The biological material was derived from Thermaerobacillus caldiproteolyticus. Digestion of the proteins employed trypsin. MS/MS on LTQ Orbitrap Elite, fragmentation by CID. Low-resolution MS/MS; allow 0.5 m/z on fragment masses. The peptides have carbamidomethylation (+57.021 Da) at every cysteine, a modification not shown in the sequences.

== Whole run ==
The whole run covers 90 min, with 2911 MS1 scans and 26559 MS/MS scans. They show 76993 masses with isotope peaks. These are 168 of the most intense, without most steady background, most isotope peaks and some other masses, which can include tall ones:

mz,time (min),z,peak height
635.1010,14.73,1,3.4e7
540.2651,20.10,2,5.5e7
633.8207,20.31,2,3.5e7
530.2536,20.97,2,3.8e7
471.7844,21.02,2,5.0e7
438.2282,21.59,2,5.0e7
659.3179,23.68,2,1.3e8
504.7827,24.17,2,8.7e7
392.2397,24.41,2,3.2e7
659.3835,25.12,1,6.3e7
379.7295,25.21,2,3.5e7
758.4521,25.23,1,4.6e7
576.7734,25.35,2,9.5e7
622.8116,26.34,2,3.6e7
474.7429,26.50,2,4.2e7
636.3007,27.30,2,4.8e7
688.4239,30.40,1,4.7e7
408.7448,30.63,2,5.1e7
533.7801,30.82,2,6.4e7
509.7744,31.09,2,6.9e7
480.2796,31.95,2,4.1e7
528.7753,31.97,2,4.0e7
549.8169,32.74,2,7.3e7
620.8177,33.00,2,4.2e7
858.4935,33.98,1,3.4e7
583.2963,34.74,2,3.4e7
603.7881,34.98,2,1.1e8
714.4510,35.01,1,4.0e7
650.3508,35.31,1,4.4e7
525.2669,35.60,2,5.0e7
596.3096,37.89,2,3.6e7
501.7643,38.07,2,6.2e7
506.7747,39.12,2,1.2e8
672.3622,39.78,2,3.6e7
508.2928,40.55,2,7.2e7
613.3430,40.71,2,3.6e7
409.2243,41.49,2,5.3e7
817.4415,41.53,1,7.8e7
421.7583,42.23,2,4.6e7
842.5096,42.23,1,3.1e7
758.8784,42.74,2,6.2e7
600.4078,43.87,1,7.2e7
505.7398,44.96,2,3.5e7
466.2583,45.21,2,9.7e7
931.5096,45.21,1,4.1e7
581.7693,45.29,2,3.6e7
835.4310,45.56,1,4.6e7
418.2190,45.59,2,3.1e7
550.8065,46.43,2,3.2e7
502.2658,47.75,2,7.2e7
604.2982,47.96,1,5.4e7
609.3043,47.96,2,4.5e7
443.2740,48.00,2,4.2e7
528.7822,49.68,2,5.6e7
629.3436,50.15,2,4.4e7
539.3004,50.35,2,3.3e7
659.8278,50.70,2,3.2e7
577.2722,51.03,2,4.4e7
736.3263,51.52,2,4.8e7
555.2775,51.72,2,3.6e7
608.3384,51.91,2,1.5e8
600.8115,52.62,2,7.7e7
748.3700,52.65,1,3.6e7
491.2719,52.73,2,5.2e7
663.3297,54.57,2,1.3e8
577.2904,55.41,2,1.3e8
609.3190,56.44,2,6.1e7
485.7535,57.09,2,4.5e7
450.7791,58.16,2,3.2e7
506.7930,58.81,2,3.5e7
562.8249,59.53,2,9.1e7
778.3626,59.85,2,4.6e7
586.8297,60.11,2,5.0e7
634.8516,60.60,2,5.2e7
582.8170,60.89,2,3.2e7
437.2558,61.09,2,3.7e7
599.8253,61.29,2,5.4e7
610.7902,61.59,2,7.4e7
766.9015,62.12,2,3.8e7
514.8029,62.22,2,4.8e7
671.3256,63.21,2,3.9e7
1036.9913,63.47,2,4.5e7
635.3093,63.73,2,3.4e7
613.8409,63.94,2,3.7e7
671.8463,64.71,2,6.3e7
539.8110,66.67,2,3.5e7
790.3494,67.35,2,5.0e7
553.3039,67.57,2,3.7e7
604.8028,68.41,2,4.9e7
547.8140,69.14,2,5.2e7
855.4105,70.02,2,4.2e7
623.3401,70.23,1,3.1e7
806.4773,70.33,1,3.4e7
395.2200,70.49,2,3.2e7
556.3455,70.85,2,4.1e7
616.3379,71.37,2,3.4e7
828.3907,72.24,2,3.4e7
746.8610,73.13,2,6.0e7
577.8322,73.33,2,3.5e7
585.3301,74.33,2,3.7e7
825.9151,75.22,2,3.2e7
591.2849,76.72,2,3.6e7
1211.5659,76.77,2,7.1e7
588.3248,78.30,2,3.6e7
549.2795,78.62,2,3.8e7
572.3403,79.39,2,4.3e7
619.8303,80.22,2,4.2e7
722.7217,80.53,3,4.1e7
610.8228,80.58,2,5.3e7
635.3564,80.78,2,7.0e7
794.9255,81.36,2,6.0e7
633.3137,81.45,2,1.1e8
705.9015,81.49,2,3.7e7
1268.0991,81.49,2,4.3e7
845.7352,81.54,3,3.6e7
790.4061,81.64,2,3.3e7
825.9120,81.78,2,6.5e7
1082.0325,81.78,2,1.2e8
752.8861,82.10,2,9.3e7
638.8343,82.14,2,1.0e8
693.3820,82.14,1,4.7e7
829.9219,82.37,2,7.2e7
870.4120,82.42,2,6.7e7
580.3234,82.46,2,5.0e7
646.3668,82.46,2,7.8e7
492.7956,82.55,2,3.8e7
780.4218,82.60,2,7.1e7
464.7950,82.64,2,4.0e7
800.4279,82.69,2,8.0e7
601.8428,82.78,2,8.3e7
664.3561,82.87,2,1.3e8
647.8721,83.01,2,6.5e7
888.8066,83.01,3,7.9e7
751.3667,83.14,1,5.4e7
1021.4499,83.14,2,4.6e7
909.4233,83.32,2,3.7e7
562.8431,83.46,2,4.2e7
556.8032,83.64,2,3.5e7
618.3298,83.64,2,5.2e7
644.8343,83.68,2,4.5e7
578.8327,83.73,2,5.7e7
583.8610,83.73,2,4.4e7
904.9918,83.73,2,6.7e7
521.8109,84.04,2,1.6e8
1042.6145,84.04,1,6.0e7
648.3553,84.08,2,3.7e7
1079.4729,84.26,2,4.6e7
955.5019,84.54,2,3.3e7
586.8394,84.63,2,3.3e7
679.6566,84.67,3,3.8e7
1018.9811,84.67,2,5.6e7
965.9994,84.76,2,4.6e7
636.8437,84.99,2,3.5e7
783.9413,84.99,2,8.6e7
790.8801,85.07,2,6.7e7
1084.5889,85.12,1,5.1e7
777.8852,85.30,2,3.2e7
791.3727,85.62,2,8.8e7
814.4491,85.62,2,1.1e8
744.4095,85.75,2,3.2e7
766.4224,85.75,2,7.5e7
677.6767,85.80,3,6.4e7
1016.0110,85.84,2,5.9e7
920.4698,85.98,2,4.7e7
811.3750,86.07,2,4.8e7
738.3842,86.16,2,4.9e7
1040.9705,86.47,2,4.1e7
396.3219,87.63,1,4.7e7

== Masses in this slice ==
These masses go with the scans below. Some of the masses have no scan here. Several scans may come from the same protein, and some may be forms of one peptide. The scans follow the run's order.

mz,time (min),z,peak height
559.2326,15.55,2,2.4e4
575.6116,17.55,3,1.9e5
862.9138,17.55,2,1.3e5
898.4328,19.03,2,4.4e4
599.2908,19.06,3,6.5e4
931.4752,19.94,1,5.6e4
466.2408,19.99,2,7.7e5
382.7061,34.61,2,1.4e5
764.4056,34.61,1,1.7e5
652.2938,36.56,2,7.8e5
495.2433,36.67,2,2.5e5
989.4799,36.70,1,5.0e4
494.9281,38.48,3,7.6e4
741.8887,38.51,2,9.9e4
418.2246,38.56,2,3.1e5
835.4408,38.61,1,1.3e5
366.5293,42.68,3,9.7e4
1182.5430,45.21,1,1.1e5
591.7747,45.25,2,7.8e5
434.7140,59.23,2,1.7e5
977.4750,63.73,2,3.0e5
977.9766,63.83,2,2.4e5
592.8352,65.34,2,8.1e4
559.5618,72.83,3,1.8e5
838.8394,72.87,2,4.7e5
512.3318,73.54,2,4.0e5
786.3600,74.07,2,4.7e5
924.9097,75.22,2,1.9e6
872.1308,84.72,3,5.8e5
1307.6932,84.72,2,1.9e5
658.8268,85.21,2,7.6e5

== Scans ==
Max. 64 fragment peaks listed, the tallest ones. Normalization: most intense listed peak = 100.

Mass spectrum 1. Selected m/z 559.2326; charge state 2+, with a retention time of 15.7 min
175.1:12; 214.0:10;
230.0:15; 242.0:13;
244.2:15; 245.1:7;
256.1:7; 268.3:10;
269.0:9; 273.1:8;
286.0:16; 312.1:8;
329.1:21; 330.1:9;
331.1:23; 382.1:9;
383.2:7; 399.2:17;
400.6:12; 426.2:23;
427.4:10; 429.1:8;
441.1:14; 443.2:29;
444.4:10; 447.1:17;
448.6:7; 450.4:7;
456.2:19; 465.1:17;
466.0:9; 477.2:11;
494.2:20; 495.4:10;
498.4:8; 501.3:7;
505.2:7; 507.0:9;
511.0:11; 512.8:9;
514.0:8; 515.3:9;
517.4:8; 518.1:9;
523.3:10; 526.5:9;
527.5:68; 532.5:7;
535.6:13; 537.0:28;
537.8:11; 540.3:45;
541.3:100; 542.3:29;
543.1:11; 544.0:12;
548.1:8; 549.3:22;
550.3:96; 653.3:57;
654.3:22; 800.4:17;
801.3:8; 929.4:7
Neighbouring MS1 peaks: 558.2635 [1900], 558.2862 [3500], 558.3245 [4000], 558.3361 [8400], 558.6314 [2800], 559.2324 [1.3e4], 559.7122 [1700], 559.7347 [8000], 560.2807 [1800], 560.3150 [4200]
Fragment matches: 175.1 y1 +R, 312.1 y2 +H, 441.1 y3 +E, 653.3 y5 +PD, 800.4 y6 +M[Oxidation], 929.4 y7 +E, 465.1 b4, 447.1 b4-H2O, 550.3 precursor-H2O^2, 654.3 y5 13C, 801.3 y6 13C
Possible identities:
1. STEM[Oxidation]PDEHR: 0.98
Source protein: Alpha-glucosidase (HNR31_001644, A0A7V9Z6L9, Thermaerobacillus caldiproteolyticus)

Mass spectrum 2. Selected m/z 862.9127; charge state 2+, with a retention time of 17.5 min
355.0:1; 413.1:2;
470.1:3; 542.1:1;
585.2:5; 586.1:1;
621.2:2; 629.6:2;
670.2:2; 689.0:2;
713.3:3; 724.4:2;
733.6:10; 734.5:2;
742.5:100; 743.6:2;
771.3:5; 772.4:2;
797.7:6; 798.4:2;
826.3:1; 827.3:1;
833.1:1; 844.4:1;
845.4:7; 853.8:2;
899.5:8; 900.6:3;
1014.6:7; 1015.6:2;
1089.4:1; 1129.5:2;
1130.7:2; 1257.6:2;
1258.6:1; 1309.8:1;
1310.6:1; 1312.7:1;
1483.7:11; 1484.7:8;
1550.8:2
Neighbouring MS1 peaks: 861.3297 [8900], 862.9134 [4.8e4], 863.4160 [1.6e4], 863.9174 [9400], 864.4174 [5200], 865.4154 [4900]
Fragment matches: 670.2 y5, 771.3 y6 +T, 899.5 y7 +K, 1014.6 y8 +D, 1129.5 y9 +D, 1257.6 y10 +Q, 629.6 y10^2, 1483.7 y12 +PE, 742.5 y12^2, 826.3 b7, 1550.8 b13, 733.6 y12-H2O^2, 798.4 a7, 853.8 precursor-H2O^2, 772.4 y6 13C, 900.6 y7 13C, 1015.6 y8 13C, 1258.6 y10 13C, 1484.7 y12 13C
Possible identities:
1. IQPEQDDKTQETHR: 0.99
Source protein: Alpha-glucosidase (HNR31_001644, A0A7V9Z6L9, Thermaerobacillus caldiproteolyticus)

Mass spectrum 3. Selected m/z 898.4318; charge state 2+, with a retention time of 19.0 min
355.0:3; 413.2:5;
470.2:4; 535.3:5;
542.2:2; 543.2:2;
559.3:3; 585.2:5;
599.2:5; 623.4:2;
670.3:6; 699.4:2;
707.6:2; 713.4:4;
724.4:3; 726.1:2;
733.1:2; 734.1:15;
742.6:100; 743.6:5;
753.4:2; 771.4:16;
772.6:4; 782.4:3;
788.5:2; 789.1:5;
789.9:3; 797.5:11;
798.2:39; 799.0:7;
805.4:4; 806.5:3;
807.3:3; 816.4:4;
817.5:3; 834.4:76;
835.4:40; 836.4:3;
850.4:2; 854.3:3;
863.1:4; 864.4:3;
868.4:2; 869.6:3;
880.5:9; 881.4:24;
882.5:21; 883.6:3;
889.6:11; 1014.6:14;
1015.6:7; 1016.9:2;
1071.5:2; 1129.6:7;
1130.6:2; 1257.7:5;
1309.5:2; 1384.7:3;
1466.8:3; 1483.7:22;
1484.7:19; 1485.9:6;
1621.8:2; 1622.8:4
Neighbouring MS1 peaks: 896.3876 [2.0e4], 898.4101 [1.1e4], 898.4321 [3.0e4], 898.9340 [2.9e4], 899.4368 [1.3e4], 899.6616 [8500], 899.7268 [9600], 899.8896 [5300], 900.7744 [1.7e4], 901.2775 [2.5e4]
Against scan 2, the neutral mass is about 71.04 Da heavier. Recurring here: that scan's y5, y6, y8, y9, y10, y12 and y12^2. Moved by the same mass: that scan's b13 to 1621.8 (b14 here).
Fragment matches: 413.2 y3 +THR, 542.2 y4 +E, 670.3 y5 +Q, 771.4 y6 +T, 1014.6 y8 +DK, 1129.6 y9 +D, 1257.7 y10 +Q, 1483.7 y12 +PE, 742.6 y12^2, 863.1 y14^2 +IQ, 782.4 b7, 1484.7 b13, 1621.8 b14 +H, 753.4 y6-H2O, 881.4 y7-H2O, 797.5 y13-H2O^2, 880.5 b8-NH3, 889.6 precursor-H2O^2, 772.6 y6 13C, 1015.6 y8 13C, 1130.6 y9 13C, 1485.9 b13 13C
Possible identities:
1. AIQPEQDDKTQETHR: 0.99
Source protein: Alpha-glucosidase (HNR31_001644, A0A7V9Z6L9, Thermaerobacillus caldiproteolyticus)

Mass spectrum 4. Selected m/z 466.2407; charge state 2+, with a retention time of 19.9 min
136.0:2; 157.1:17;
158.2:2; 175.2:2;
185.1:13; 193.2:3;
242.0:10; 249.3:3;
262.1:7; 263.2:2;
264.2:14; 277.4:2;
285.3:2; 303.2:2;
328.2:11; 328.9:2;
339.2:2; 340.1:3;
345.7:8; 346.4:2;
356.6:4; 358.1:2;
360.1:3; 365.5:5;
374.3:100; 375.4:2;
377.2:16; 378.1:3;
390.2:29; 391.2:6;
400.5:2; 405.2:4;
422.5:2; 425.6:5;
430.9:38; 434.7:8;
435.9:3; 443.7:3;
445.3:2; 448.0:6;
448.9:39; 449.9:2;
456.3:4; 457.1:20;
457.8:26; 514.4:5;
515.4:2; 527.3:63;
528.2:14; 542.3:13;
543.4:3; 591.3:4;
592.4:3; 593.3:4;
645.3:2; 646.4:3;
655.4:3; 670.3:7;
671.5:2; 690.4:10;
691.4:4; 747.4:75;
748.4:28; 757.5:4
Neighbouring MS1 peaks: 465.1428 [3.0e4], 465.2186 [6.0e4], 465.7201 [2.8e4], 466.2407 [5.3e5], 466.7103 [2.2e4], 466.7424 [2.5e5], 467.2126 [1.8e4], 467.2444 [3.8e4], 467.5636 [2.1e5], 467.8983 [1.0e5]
Fragment matches: 175.2 y1 +R, 262.1 y2 +S, 390.2 y3 +Q, 527.3 y4 +H, 264.2 y4^2, 690.4 y5 +Y, 345.7 y5^2, 747.4 y6 +G, 374.3 y6^2, 430.9 y7^2 +L, 185.1 b2 +AL, 242.0 b3 +G, 405.2 b4 +Y, 542.3 b5 +H, 670.3 b6 +Q, 757.5 b7 +S, 377.2 a4, 157.1 y1-H2O or a2, 457.1 precursor-H2O^2, 391.2 y3 13C, 528.2 y4 13C, 543.4 b5 13C, 671.5 b6 13C, 691.4 y5 13C, 748.4 y6 13C
Possible identities:
1. ALGYHQSR: 0.99
Source protein: Alpha-glucosidase (HNR31_001644, A0A7V9Z6L9, Thermaerobacillus caldiproteolyticus)

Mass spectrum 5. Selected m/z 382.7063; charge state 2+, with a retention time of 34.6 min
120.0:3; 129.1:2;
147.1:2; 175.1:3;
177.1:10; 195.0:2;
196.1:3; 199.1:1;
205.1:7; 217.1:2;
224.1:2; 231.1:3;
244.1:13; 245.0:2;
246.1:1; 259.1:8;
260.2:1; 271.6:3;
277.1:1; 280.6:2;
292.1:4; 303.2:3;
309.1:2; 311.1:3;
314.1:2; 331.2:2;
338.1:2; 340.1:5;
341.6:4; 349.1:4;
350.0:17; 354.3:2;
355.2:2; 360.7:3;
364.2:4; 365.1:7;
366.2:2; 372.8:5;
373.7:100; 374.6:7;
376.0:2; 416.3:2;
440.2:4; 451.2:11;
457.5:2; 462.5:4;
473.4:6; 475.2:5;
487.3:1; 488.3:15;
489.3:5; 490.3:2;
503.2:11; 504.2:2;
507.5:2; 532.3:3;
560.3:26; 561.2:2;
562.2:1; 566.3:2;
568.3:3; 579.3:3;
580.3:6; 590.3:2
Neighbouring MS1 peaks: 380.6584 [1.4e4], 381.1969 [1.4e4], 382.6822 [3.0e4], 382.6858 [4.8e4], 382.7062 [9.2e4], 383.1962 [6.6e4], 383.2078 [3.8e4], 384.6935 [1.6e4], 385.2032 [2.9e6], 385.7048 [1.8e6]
Fragment matches: 175.1 y1 +R, 303.2 y2 +Q, 473.4 y4 +GI, 560.3 y5 +S, 205.1 b2 +GF, 292.1 b3 +S, 349.1 b4 +G, 331.2 b4-H2O, 177.1 a2, 373.7 precursor-H2O^2, 120.0 immonium F, 561.2 y5 13C
Possible identities:
1. GFSGIQR: 0.99
Source protein: Alpha-glucosidase (HNR31_001644, A0A7V9Z6L9, Thermaerobacillus caldiproteolyticus)

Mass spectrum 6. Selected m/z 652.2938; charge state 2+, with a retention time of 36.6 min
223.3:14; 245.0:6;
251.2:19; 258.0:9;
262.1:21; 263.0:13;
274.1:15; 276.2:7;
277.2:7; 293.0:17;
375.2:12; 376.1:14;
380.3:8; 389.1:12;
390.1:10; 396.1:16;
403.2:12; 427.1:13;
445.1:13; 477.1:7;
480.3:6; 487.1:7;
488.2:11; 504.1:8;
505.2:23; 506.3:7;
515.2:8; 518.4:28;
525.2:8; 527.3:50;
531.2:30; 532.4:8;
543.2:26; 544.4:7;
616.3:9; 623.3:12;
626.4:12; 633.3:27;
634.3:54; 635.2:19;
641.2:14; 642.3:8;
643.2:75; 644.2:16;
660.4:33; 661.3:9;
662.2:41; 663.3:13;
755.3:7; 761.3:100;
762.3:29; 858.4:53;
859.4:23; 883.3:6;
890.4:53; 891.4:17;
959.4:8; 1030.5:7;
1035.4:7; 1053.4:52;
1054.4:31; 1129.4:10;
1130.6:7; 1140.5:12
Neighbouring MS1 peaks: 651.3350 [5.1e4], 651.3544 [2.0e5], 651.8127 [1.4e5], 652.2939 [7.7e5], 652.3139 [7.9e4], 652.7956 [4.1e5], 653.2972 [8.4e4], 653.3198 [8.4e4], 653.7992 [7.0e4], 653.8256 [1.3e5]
Fragment matches: 274.1 y2 +VR, 403.2 y3 +E, 531.2 y4 +Q, 660.4 y5 +E, 761.3 y6 +T, 890.4 y7 +E, 1053.4 y8 +Y, 527.3 y8^2, 1140.5 y9 +S, 251.2 b2 +YS, 543.2 b4 +YE, 1030.5 b8, 1129.4 b9 +V, 1035.4 y8-H2O, 518.4 y8-H2O^2, 396.1 b3-H2O, 525.2 b4-H2O, 755.3 b6-H2O, 883.3 b7-H2O, 515.2 a4, 616.3 a5, 643.2 precursor-H2O^2, 532.4 y4 13C, 661.3 y5 13C, 762.3 y6 13C, 891.4 y7 13C, 1054.4 y8 13C, 1130.6 b9 13C
Possible identities:
1. YSYETEQEVR: 0.99
Source protein: Alpha-glucosidase (HNR31_001644, A0A7V9Z6L9, Thermaerobacillus caldiproteolyticus)

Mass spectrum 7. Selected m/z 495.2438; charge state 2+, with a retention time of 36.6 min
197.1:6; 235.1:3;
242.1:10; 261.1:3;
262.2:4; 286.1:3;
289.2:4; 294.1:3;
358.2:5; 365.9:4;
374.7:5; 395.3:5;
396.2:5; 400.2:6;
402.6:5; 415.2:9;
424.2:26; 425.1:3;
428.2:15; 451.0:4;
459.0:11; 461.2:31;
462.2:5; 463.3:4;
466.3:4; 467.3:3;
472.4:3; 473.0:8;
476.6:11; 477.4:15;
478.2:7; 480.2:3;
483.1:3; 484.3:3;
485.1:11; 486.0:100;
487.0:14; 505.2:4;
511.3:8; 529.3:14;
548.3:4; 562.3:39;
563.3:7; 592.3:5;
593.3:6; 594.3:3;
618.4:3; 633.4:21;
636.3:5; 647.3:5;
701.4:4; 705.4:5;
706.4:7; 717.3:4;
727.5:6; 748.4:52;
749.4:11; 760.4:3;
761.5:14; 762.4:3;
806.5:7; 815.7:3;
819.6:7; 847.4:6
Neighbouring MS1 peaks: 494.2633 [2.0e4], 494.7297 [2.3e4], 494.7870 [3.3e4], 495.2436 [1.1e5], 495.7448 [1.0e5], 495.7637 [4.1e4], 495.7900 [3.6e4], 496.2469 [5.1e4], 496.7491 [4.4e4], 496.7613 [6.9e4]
Fragment matches: 289.2 y2 +NR, 461.2 y4 +GD, 562.3 y5 +T, 748.4 y6 +W, 847.4 y7 +V, 424.2 y7^2, 242.1 b3 +AAV, 428.2 b4 +W, 529.3 b5 +T, 701.4 b7 +GD, 415.2 y7-H2O^2, 511.3 b5-H2O, 400.2 a4, 486.0 precursor-H2O^2, 462.2 y4 13C, 563.3 y5 13C, 749.4 y6 13C
Possible identities:
1. AAVWTGDNR: 0.99
Source protein: Alpha-glucosidase (HNR31_001644, A0A7V9Z6L9, Thermaerobacillus caldiproteolyticus)

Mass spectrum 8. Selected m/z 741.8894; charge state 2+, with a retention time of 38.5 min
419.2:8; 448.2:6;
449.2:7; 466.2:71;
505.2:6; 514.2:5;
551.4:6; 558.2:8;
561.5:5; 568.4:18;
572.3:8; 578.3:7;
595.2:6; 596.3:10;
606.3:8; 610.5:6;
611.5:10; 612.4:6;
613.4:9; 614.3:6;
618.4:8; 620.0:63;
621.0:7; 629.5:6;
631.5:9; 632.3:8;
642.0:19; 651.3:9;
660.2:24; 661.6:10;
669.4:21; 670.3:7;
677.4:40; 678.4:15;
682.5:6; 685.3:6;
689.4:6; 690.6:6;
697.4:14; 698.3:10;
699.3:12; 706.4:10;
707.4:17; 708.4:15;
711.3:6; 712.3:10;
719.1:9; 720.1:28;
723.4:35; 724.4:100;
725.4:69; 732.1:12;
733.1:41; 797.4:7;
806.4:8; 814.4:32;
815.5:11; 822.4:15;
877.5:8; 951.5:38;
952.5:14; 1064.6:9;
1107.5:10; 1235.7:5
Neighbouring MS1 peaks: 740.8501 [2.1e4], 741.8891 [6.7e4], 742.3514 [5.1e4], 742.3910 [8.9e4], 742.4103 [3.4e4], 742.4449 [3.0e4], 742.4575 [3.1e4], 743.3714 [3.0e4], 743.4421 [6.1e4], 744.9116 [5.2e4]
Fragment matches: 505.2 y4, 606.3 y5 +T, 677.4 y6 +A, 814.4 y7 +H, 951.5 y8 +H, 1064.6 y9 +I, 568.4 y10^2 +A, 642.0 y11^2 +F, 685.3 y12^2 +S, 419.2 b4, 669.4 b6 +IH, 806.4 b7 +H, 877.5 b8 +A, 1107.5 b10 +TE, 1235.7 b11 +Q, 618.4 b11^2, 797.4 y7-NH3, 514.2 b5-H2O, 651.3 b6-H2O, 733.1 precursor-H2O^2, 670.3 b6 13C, 678.4 y6 13C, 815.5 y7 13C, 952.5 y8 13C
Possible identities:
1. LSFAIHHATEQTK: 0.99
Source protein: Alpha-glucosidase (HNR31_001644, A0A7V9Z6L9, Thermaerobacillus caldiproteolyticus)

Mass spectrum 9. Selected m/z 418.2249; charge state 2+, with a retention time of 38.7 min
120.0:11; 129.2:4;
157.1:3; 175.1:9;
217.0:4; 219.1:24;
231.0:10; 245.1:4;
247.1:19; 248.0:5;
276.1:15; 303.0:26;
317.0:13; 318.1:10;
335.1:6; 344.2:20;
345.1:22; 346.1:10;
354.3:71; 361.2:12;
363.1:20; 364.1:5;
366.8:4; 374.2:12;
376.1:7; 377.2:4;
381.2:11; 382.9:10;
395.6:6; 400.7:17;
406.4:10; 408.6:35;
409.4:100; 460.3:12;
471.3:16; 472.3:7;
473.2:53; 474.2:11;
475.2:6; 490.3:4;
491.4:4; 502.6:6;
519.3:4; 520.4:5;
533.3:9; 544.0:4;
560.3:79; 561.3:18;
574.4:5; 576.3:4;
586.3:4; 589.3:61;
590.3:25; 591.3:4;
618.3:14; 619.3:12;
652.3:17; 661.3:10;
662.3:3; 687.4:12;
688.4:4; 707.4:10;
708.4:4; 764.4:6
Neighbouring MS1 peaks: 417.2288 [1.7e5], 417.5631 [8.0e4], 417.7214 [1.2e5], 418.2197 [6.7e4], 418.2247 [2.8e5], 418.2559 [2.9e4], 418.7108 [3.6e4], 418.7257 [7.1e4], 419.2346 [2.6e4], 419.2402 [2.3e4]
Against scan 5, this peptide measures about 71.04 Da heavier. Recurring here: scan 5's y1, y2, y4 and y5. Moved by the same mass: scan 5's b2 to 276.1 (b3 here), b3 to 363.1 (b4 here).
Fragment matches: 175.1 y1 +R, 303.0 y2 +Q, 473.2 y4 +GI, 560.3 y5 +S, 707.4 y6 +F, 354.3 y6^2, 764.4 y7 +G, 382.9 y7^2, 276.1 b3 +AGF, 363.1 b4 +S, 533.3 b6 +GI, 661.3 b7 +Q, 157.1 y1-H2O, 345.1 b4-H2O, 335.1 a4, 409.4 precursor-H2O^2, 120.0 immonium F, 364.1 b4 13C, 474.2 y4 13C, 561.3 y5 13C, 662.3 b7 13C, 708.4 y6 13C
Possible identities:
1. AGFSGIQR: 0.99
Source protein: Alpha-glucosidase (HNR31_001644, A0A7V9Z6L9, Thermaerobacillus caldiproteolyticus)

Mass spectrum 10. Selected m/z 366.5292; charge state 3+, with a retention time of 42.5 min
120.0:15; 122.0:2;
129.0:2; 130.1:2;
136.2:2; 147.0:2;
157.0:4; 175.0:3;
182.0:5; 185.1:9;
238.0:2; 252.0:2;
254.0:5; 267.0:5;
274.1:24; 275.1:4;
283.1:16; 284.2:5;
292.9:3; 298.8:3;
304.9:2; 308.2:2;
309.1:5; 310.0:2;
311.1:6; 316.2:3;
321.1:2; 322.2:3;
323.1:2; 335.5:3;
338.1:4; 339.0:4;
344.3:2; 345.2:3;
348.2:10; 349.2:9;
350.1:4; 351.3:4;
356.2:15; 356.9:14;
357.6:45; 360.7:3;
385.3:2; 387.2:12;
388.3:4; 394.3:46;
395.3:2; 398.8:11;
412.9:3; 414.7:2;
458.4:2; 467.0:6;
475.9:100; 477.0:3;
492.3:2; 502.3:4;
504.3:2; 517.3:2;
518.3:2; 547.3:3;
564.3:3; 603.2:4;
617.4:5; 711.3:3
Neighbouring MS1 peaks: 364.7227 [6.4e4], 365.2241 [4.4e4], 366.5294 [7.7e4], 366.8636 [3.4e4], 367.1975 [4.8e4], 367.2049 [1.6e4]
Fragment matches: 175.0 y1 +R, 274.1 y2 +V, 387.2 y3 +I, 502.3 y4 +D, 394.3 y6^2 +RE, 475.9 y7^2 +Y, 311.1 b2 +FY, 711.3 b5 +RED, 356.2 b5^2, 283.1 a2, 120.0 immonium F, 136.2 immonium Y, 388.3 y3 13C
Possible identities:
1. FYREDIVR: 0.99
Source protein: Alpha-glucosidase (HNR31_001644, A0A7V9Z6L9, Thermaerobacillus caldiproteolyticus)

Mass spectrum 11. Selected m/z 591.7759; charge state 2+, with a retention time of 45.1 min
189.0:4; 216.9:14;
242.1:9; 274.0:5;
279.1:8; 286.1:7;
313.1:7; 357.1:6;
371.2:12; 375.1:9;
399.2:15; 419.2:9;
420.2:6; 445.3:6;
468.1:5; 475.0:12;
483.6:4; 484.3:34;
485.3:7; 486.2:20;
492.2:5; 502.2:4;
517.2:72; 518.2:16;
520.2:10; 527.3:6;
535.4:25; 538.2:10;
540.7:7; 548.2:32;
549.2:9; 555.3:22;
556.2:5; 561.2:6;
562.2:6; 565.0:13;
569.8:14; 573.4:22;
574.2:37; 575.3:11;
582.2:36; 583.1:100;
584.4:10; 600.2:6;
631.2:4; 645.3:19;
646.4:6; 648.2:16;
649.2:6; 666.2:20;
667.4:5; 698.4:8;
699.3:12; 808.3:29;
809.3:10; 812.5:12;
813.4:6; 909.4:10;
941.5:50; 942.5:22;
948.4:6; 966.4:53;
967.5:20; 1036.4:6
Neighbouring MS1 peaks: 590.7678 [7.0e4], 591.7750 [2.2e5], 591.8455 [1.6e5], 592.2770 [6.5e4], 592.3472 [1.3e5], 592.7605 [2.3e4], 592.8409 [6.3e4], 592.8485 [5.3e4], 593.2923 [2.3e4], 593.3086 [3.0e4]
Fragment matches: 420.2 y3 +SWK, 517.2 y4 +P, 645.3 y5 +Q, 808.3 y6 +Y, 909.4 y7 +T, 966.4 y8 +G, 483.6 y8^2, 548.2 y9^2 +E, 216.9 b2 +SE, 274.0 b3 +G, 375.1 b4 +T, 538.2 b5 +Y, 666.2 b6 +Q, 1036.4 b9 +PSW, 948.4 y8-H2O, 357.1 b4-H2O, 520.2 b5-H2O, 648.2 b6-H2O, 189.0 a2, 583.1 precursor-H2O^2, 518.2 y4 13C, 646.4 y5 13C, 667.4 b6 13C, 809.3 y6 13C, 967.5 y8 13C
Possible identities:
1. SEGTYQPSWK: 0.99
Source protein: Alpha-glucosidase (HNR31_001644, A0A7V9Z6L9, Thermaerobacillus caldiproteolyticus)

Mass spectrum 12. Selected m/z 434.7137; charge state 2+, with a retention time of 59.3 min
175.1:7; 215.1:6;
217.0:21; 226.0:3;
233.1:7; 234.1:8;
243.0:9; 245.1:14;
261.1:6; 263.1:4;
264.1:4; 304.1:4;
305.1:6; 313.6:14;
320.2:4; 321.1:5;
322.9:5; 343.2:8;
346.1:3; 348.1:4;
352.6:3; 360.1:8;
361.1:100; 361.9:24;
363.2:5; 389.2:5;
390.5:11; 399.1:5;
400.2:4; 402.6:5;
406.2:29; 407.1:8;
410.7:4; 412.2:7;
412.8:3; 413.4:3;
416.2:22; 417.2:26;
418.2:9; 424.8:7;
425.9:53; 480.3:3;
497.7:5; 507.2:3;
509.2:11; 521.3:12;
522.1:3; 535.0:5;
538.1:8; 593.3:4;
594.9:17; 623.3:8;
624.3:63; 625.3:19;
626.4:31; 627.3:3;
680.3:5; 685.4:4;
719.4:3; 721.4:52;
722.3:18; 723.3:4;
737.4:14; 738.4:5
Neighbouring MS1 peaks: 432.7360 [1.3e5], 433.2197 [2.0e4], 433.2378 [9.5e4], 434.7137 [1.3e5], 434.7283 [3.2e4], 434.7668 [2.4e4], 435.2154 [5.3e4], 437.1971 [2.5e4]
Fragment matches: 261.1 y2 +NK, 509.2 y4 +FT, 624.3 y5 +D, 721.4 y6 +P, 361.1 y6^2, 245.1 b2 +FP, 360.1 b3 +D, 507.2 b4 +F, 722.3 b6 +TN, 243.0 y2-H2O, 217.0 a2, 425.9 precursor-H2O^2, 625.3 y5 13C, 723.3 b6 13C
Possible identities:
1. FPDFTNK: 0.99
Source protein: Alpha-glucosidase (HNR31_001644, A0A7V9Z6L9, Thermaerobacillus caldiproteolyticus)

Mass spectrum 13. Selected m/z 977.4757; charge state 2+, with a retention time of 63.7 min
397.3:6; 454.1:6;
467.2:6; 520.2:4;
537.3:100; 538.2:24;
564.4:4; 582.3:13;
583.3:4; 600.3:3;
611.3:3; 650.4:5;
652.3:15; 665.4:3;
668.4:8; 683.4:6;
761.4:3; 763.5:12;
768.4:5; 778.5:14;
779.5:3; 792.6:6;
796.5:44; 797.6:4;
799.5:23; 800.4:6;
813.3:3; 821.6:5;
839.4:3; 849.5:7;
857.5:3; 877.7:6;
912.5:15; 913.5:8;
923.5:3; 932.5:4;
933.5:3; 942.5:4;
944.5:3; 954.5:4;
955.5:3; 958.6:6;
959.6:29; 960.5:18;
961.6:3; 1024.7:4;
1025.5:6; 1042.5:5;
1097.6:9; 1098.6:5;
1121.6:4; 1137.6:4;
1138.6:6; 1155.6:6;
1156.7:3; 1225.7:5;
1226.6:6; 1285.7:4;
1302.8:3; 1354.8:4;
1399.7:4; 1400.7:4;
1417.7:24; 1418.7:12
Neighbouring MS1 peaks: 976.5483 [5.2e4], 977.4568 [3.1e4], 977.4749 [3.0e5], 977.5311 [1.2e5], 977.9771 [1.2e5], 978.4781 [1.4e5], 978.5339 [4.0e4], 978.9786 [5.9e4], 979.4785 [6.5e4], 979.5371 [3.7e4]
Fragment matches: 537.3 y4, 652.3 y5 +D, 799.5 y6 +F, 912.5 y7 +I, 1097.6 y9 +NA, 1225.7 y10 +Q, 1354.8 y11 +E, 763.5 y13^2 +GN, 600.3 b6, 857.5 b8 +EQ, 1042.5 b10 +NA, 1155.6 b11 +I, 1302.8 b12 +F, 1417.7 b13 +D, 520.2 y4-NH3, 582.3 b6-H2O, 839.4 b8-H2O, 954.5 b9-NH3, 1025.5 b10-NH3, 1137.6 b11-H2O, 1138.6 b11-NH3, 1285.7 b12-NH3, 1399.7 b13-H2O, 1400.7 b13-NH3, 538.2 y4 13C, 800.4 y6 13C, 913.5 y7 13C, 1098.6 y9 13C, 1156.7 b11 13C, 1418.7 b13 13C
Possible identities:
1. VTIDGNEQNAIFDPHQR: 0.99
Source protein: Alpha-glucosidase (HNR31_001644, A0A7V9Z6L9, Thermaerobacillus caldiproteolyticus)

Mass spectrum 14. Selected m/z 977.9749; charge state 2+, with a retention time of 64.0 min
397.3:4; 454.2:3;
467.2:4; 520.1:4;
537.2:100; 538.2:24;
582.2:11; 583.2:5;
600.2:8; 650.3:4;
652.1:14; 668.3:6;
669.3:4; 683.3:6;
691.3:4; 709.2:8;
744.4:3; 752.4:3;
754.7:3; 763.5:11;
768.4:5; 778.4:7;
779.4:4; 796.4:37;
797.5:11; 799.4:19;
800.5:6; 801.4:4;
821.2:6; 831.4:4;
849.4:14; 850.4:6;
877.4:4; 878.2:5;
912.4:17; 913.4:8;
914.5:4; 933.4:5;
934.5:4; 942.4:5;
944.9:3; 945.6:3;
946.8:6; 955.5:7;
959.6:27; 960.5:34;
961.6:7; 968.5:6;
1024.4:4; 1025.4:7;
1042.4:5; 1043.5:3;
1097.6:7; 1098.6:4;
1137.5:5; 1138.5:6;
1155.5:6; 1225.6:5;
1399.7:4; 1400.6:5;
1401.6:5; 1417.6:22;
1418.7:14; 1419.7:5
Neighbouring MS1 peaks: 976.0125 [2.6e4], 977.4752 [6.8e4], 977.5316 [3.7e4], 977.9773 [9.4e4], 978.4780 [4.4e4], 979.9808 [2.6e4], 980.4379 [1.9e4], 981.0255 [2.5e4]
Fragment matches: 537.2 y4, 799.4 y6 +FD, 912.4 y7 +I, 1097.6 y9 +NA, 1225.6 y10 +Q, 763.5 y13^2 +GNE, 877.4 y15^2 +ID, 600.2 b6, 1042.4 b10, 1155.5 b11 +I, 1417.6 b13 +FD, 582.2 b6-H2O, 1024.4 b10-H2O, 1025.4 b10-NH3, 1137.5 b11-H2O, 1138.5 b11-NH3, 1399.7 b13-H2O, 1400.6 b13-NH3, 968.5 precursor-H2O^2, 538.2 y4 13C, 800.5 y6 13C, 913.4 y7 13C, 1043.5 b10 13C, 1098.6 y9 13C, 1401.6 b13-NH3 13C, 1418.7 b13 13C
Possible identities:
1. VTIDGNEQNAIFDPHQR as its M+1 isotope: 0.99
Source protein: Alpha-glucosidase (HNR31_001644, A0A7V9Z6L9, Thermaerobacillus caldiproteolyticus)

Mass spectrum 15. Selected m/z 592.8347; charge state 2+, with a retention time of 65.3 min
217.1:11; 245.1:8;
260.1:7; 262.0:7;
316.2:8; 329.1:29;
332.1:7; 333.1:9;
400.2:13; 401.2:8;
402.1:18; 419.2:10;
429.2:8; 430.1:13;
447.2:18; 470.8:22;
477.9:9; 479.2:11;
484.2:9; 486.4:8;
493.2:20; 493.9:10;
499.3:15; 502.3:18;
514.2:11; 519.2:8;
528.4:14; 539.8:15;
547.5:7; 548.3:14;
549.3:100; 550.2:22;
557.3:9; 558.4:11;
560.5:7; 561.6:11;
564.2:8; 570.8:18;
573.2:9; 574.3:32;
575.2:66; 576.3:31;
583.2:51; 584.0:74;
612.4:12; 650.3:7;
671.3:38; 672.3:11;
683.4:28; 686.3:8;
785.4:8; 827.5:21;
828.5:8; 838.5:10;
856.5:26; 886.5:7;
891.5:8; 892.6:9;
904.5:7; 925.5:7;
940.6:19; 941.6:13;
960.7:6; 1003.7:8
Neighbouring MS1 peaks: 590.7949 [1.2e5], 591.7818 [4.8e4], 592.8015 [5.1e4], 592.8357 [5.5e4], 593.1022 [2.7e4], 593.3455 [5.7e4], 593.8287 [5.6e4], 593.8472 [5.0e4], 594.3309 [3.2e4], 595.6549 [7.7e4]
Fragment matches: 329.1 y3 +GPR, 400.2 y4 +A, 499.3 y5 +V, 612.4 y6 +I, 683.4 y7 +A, 557.3 y11^2, 502.3 b5, 573.2 b6 +A, 686.3 b7 +I, 785.4 b8 +V, 856.5 b9 +A, 484.2 b5-H2O, 838.5 b9-H2O, 584.0 precursor-H2O^2
Possible identities:
1. ATESLAIVAGPR: 0.99
Source protein: Ca(2+)/H(+) antiporter (HNR31_003299, A0A7V9Z9R3, Thermaerobacillus caldiproteolyticus)

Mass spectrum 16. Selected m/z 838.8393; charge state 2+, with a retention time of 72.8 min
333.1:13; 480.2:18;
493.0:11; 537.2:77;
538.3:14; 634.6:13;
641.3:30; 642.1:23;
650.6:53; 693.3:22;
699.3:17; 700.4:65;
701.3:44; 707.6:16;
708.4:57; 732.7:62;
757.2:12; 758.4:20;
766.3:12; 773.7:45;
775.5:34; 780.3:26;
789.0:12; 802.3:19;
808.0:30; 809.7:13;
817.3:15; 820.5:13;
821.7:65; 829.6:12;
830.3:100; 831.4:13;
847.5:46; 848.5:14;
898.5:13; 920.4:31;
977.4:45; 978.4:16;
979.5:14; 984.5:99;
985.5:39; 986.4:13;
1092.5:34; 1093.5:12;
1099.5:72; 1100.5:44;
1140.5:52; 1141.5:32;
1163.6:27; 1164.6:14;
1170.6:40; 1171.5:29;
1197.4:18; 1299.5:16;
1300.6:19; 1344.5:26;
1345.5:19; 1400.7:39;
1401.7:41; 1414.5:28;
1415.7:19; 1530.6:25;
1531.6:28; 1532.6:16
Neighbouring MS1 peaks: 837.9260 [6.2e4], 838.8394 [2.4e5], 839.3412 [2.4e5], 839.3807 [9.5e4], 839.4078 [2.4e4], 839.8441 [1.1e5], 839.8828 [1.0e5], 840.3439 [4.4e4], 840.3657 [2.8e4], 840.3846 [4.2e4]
Fragment matches: 333.1 y3 +GEK, 537.2 y5 +GF, 700.4 y6 +Y, 847.5 y7 +F, 984.5 y8 +H, 493.0 y8^2, 1099.5 y9 +D, 1170.6 y10 +A, 1299.5 y11 +E, 650.6 y11^2, 1414.5 y12 +D, 773.7 y13^2 +M, 693.3 b6, 977.4 b8 +HF, 1140.5 b9 +Y, 1197.4 b10 +G, 1344.5 b11 +F, 1401.7 b12 +G, 1530.6 b13 +E, 802.3 a7, 480.2 y4 or b8-H2O^2, 538.3 y5 13C, 848.5 y7 13C, 978.4 b8 13C, 985.5 y8 13C, 1100.5 y9 13C, 1141.5 b9 13C, 1171.5 y10 13C, 1345.5 b11 13C, 1415.7 y12 13C, 1531.6 b13 13C
Possible identities:
1. MMDEADHFYGFGEK: 0.99
Source protein: Alpha-glucosidase (HNR31_001644, A0A7V9Z6L9, Thermaerobacillus caldiproteolyticus)

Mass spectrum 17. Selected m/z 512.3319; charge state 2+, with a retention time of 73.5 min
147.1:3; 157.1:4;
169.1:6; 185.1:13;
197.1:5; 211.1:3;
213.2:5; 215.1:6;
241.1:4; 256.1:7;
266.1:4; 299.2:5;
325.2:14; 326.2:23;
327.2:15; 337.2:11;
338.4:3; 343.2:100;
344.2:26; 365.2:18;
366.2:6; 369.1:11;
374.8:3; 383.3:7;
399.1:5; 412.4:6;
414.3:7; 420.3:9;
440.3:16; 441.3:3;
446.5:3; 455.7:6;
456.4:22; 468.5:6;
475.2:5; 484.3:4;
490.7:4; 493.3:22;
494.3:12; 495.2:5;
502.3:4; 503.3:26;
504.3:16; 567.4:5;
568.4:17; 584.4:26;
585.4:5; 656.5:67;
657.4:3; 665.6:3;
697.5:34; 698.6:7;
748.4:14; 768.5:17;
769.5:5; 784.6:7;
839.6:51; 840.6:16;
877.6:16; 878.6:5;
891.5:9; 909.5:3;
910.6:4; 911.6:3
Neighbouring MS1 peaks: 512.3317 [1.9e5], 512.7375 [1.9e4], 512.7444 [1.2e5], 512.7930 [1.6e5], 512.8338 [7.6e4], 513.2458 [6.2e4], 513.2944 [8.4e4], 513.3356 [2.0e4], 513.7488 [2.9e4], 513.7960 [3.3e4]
Fragment matches: 147.1 y1 +K, 456.4 y4 +PLV, 584.4 y5 +Q, 697.5 y6 +L, 768.5 y7 +A, 839.6 y8 +A, 420.3 y8^2, 910.6 y9 +A, 185.1 b2 +IA, 256.1 b3 +A, 327.2 b4 +A, 440.3 b5 +L, 568.4 b6 +Q, 877.6 b9 +PLV, 567.4 y5-NH3, 157.1 a2, 299.2 a4, 412.4 a5, 503.3 precursor-H2O^2, 441.3 b5 13C, 585.4 y5 13C, 698.6 y6 13C, 769.5 y7 13C, 840.6 y8 13C, 878.6 b9 13C, 911.6 y9 13C
Possible identities:
1. IAAALQPLVK: 0.99
Source protein: Cytochrome c-type biogenesis protein CcsB (HNR31_000040, A0A7V9Z3B1, Thermaerobacillus caldiproteolyticus)

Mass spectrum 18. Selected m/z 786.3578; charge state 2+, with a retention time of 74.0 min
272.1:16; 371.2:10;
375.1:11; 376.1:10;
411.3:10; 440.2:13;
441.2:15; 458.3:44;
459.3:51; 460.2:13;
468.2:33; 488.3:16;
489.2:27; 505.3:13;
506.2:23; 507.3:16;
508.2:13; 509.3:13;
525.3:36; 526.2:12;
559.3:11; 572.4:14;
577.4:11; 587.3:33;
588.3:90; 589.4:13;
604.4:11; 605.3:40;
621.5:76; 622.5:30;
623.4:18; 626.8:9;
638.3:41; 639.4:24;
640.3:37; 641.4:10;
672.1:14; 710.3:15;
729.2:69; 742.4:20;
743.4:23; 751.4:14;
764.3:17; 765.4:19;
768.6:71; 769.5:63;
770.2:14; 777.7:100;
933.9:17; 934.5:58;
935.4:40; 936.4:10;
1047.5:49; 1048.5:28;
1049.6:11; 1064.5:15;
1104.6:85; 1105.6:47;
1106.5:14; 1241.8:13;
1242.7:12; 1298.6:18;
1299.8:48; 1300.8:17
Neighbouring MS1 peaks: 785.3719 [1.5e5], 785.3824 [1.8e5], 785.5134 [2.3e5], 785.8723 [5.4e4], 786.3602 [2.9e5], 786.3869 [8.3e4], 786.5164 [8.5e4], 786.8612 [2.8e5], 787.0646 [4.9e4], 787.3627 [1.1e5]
Fragment matches: 411.3 y3 +TYK, 640.3 y5 +DN, 934.5 y7 +FF, 1104.6 y9 +GI, 1241.8 y10 +H, 621.5 y10^2, 729.2 y13^2 +GSA, 468.2 b5, 638.3 b7 +GI, 440.2 a5, 525.3 y4 or b6, 1047.5 y8 or b10, 777.7 precursor-H2O^2, 641.4 y5 13C, 935.4 y7 13C, 1105.6 y9 13C, 1242.7 y10 13C
Possible identities:
1. N[Deamidated]GSAHGIFFDNTYK: 0.65
2. something unlisted: 0.35
Source protein: Alpha-glucosidase (HNR31_001644, A0A7V9Z6L9, Thermaerobacillus caldiproteolyticus), if the peptide is right

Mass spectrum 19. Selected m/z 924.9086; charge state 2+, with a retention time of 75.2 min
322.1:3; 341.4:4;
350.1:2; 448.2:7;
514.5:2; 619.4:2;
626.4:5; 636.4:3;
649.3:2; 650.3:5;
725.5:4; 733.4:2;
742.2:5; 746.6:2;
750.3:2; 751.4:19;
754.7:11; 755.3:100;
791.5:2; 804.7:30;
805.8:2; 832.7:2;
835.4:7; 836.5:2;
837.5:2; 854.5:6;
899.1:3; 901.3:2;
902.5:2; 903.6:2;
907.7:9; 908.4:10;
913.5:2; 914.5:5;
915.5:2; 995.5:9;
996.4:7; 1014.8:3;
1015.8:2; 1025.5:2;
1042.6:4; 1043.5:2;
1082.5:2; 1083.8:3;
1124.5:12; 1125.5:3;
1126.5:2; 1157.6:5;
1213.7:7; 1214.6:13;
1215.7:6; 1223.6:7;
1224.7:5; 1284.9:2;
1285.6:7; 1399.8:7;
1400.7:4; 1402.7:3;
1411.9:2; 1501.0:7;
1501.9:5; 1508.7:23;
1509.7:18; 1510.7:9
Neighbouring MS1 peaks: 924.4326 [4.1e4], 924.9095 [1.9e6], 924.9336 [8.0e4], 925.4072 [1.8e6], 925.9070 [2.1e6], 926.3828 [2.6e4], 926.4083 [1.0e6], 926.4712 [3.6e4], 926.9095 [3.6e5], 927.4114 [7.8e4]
Fragment matches: 835.4 y7, 995.5 y8 +C, 1124.5 y9 +E, 1223.6 y10 +V, 1508.7 y13 +PGM, 755.3 y13^2, 804.7 y14^2 +V, 341.4 b3 +LQV, 626.4 b6 +PGM, 725.5 b7 +V, 854.5 b8 +E, 996.4 y8 13C, 1125.5 y9 13C, 1224.7 y10 13C, 1509.7 y13 13C
Possible identities:
1. LQVPGMVECPNCGEMK: 0.90
Source protein: Large ribosomal subunit protein bL32 (rpmF, A0A7V9Z4U3, Thermaerobacillus caldiproteolyticus)

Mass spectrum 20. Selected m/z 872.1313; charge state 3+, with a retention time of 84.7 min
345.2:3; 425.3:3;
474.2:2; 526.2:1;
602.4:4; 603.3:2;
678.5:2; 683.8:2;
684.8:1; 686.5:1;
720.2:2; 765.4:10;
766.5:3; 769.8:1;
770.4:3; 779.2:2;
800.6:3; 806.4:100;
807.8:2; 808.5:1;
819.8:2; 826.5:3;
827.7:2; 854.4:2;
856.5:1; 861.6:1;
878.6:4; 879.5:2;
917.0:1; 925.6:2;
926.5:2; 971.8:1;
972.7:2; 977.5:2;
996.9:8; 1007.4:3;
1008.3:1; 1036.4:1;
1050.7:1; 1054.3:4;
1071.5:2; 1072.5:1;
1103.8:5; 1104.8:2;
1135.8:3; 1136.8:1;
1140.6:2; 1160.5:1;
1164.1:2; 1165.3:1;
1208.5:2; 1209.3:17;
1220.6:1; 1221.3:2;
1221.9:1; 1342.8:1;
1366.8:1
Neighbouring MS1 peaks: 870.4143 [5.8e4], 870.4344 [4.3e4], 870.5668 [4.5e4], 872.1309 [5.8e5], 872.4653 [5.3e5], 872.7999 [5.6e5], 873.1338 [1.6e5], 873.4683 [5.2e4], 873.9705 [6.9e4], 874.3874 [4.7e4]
Fragment matches: 345.2 y3 +GIR, 474.2 y4 +E, 602.4 y5 +Q, 765.4 y6 +Y, 878.6 y7 +I, 977.5 y8 +V, 1140.6 y9 +Y, 996.9 y17^2, 1054.3 y18^2 +D, 1103.8 y19^2 +V, 925.6 b17^2, 1071.5 b19^2 +YQ, 1135.8 b20^2 +E, 806.4 y13^2 or y21^3, 603.3 y5 13C, 766.5 y6 13C, 879.5 y7 13C
Possible identities:
1. VVPIVDPGVKEDPEYVIYQEGIR: 0.99
Source protein: Alpha-glucosidase (HNR31_001644, A0A7V9Z6L9, Thermaerobacillus caldiproteolyticus)

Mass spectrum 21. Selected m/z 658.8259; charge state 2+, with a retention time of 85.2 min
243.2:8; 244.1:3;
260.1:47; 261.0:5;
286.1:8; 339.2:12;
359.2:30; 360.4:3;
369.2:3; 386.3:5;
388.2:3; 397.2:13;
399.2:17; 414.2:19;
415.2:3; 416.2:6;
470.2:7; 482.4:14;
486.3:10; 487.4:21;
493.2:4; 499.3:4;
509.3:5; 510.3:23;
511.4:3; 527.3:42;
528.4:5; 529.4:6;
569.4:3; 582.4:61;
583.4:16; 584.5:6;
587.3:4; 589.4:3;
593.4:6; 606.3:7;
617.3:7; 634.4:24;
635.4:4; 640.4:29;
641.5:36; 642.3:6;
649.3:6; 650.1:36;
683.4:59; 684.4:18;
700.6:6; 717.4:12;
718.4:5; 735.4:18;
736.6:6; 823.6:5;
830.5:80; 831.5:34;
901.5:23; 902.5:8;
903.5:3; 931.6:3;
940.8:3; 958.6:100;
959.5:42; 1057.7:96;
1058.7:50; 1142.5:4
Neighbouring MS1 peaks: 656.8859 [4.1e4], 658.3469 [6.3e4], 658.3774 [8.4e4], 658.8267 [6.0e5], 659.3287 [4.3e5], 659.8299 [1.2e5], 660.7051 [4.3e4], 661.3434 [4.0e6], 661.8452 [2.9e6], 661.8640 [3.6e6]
Fragment matches: 582.4 y4, 683.4 y5 +T, 830.5 y6 +F, 901.5 y7 +A, 958.6 y8 +G, 1057.7 y9 +V, 529.4 y9^2, 593.4 y10^2 +Q, 260.1 b2 +MQ, 359.2 b3 +V, 416.2 b4 +G, 487.4 b5 +A, 634.4 b6 +F, 735.4 b7 +T, 1142.5 b10 +PYF, 243.2 b2-NH3, 399.2 b4-NH3, 470.2 b5-NH3, 617.3 b6-NH3, 717.4 b7-H2O, 650.1 precursor-H2O^2, 360.4 b3 13C, 583.4 y4 13C, 635.4 b6 13C, 684.4 y5 13C, 831.5 y6 13C, 902.5 y7 13C, 959.5 y8 13C, 1058.7 y9 13C
Possible identities:
1. MQVGAFTPYFR: 0.99
Source protein: Alpha-glucosidase (HNR31_001644, A0A7V9Z6L9, Thermaerobacillus caldiproteolyticus)

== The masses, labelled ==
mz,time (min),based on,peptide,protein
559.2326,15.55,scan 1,STEM[Oxidation]PDEHR,Alpha-glucosidase (A0A7V9Z6L9)
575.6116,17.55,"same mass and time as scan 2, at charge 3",IQPEQDDKTQETHR,Alpha-glucosidase (A0A7V9Z6L9)
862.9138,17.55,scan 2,IQPEQDDKTQETHR,Alpha-glucosidase (A0A7V9Z6L9)
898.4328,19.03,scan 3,AIQPEQDDKTQETHR,Alpha-glucosidase (A0A7V9Z6L9)
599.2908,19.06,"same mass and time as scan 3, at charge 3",AIQPEQDDKTQETHR,Alpha-glucosidase (A0A7V9Z6L9)
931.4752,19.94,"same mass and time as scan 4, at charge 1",ALGYHQSR,Alpha-glucosidase (A0A7V9Z6L9)
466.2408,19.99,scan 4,ALGYHQSR,Alpha-glucosidase (A0A7V9Z6L9)
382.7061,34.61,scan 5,GFSGIQR,Alpha-glucosidase (A0A7V9Z6L9)
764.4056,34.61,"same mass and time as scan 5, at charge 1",GFSGIQR,Alpha-glucosidase (A0A7V9Z6L9)
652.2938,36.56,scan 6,YSYETEQEVR,Alpha-glucosidase (A0A7V9Z6L9)
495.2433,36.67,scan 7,AAVWTGDNR,Alpha-glucosidase (A0A7V9Z6L9)
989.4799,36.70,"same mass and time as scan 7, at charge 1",AAVWTGDNR,Alpha-glucosidase (A0A7V9Z6L9)
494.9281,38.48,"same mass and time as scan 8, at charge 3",LSFAIHHATEQTK,Alpha-glucosidase (A0A7V9Z6L9)
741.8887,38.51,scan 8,LSFAIHHATEQTK,Alpha-glucosidase (A0A7V9Z6L9)
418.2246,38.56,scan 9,AGFSGIQR,Alpha-glucosidase (A0A7V9Z6L9)
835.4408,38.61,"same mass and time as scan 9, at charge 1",AGFSGIQR,Alpha-glucosidase (A0A7V9Z6L9)
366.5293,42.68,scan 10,FYREDIVR,Alpha-glucosidase (A0A7V9Z6L9)
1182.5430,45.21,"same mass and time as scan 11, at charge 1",SEGTYQPSWK,Alpha-glucosidase (A0A7V9Z6L9)
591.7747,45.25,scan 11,SEGTYQPSWK,Alpha-glucosidase (A0A7V9Z6L9)
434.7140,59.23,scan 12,FPDFTNK,Alpha-glucosidase (A0A7V9Z6L9)
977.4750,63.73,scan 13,VTIDGNEQNAIFDPHQR,Alpha-glucosidase (A0A7V9Z6L9)
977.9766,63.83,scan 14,VTIDGNEQNAIFDPHQR as its M+1 isotope,Alpha-glucosidase (A0A7V9Z6L9)
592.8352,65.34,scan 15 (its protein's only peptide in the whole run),ATESLAIVAGPR,Ca(2+)/H(+) antiporter (A0A7V9Z9R3) (rests on one peptide)
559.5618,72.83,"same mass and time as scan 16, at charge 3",MMDEADHFYGFGEK,Alpha-glucosidase (A0A7V9Z6L9)
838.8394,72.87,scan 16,MMDEADHFYGFGEK,Alpha-glucosidase (A0A7V9Z6L9)
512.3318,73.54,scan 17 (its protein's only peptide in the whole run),IAAALQPLVK,Cytochrome c-type biogenesis protein CcsB (A0A7V9Z3B1) (rests on one peptide)
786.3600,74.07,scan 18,N[Deamidated]GSAHGIFFDNTYK (uncertain),"Alpha-glucosidase (A0A7V9Z6L9), if the peptide is right"
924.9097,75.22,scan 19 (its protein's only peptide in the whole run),LQVPGMVECPNCGEMK,rpmF (rests on one peptide)
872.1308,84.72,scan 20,VVPIVDPGVKEDPEYVIYQEGIR,Alpha-glucosidase (A0A7V9Z6L9)
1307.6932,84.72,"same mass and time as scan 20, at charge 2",VVPIVDPGVKEDPEYVIYQEGIR,Alpha-glucosidase (A0A7V9Z6L9)
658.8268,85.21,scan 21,MQVGAFTPYFR,Alpha-glucosidase (A0A7V9Z6L9)

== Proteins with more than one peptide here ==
- Scans 1, 2, 3, 4, 5, 6, 7, 8, 9, 10, 11, 12, 13, 14, 16, 20 and 21: 16 peptides of Alpha-glucosidase (HNR31_001644, A0A7V9Z6L9, Thermaerobacillus caldiproteolyticus). These scans cover residues 8-22, 51-58, 142-155, 261-278, 331-353, 377-383, 469-476, 478-486, 530-540, 682-690 and 741-780 of its 787 residues. Scan 18 may belong here too.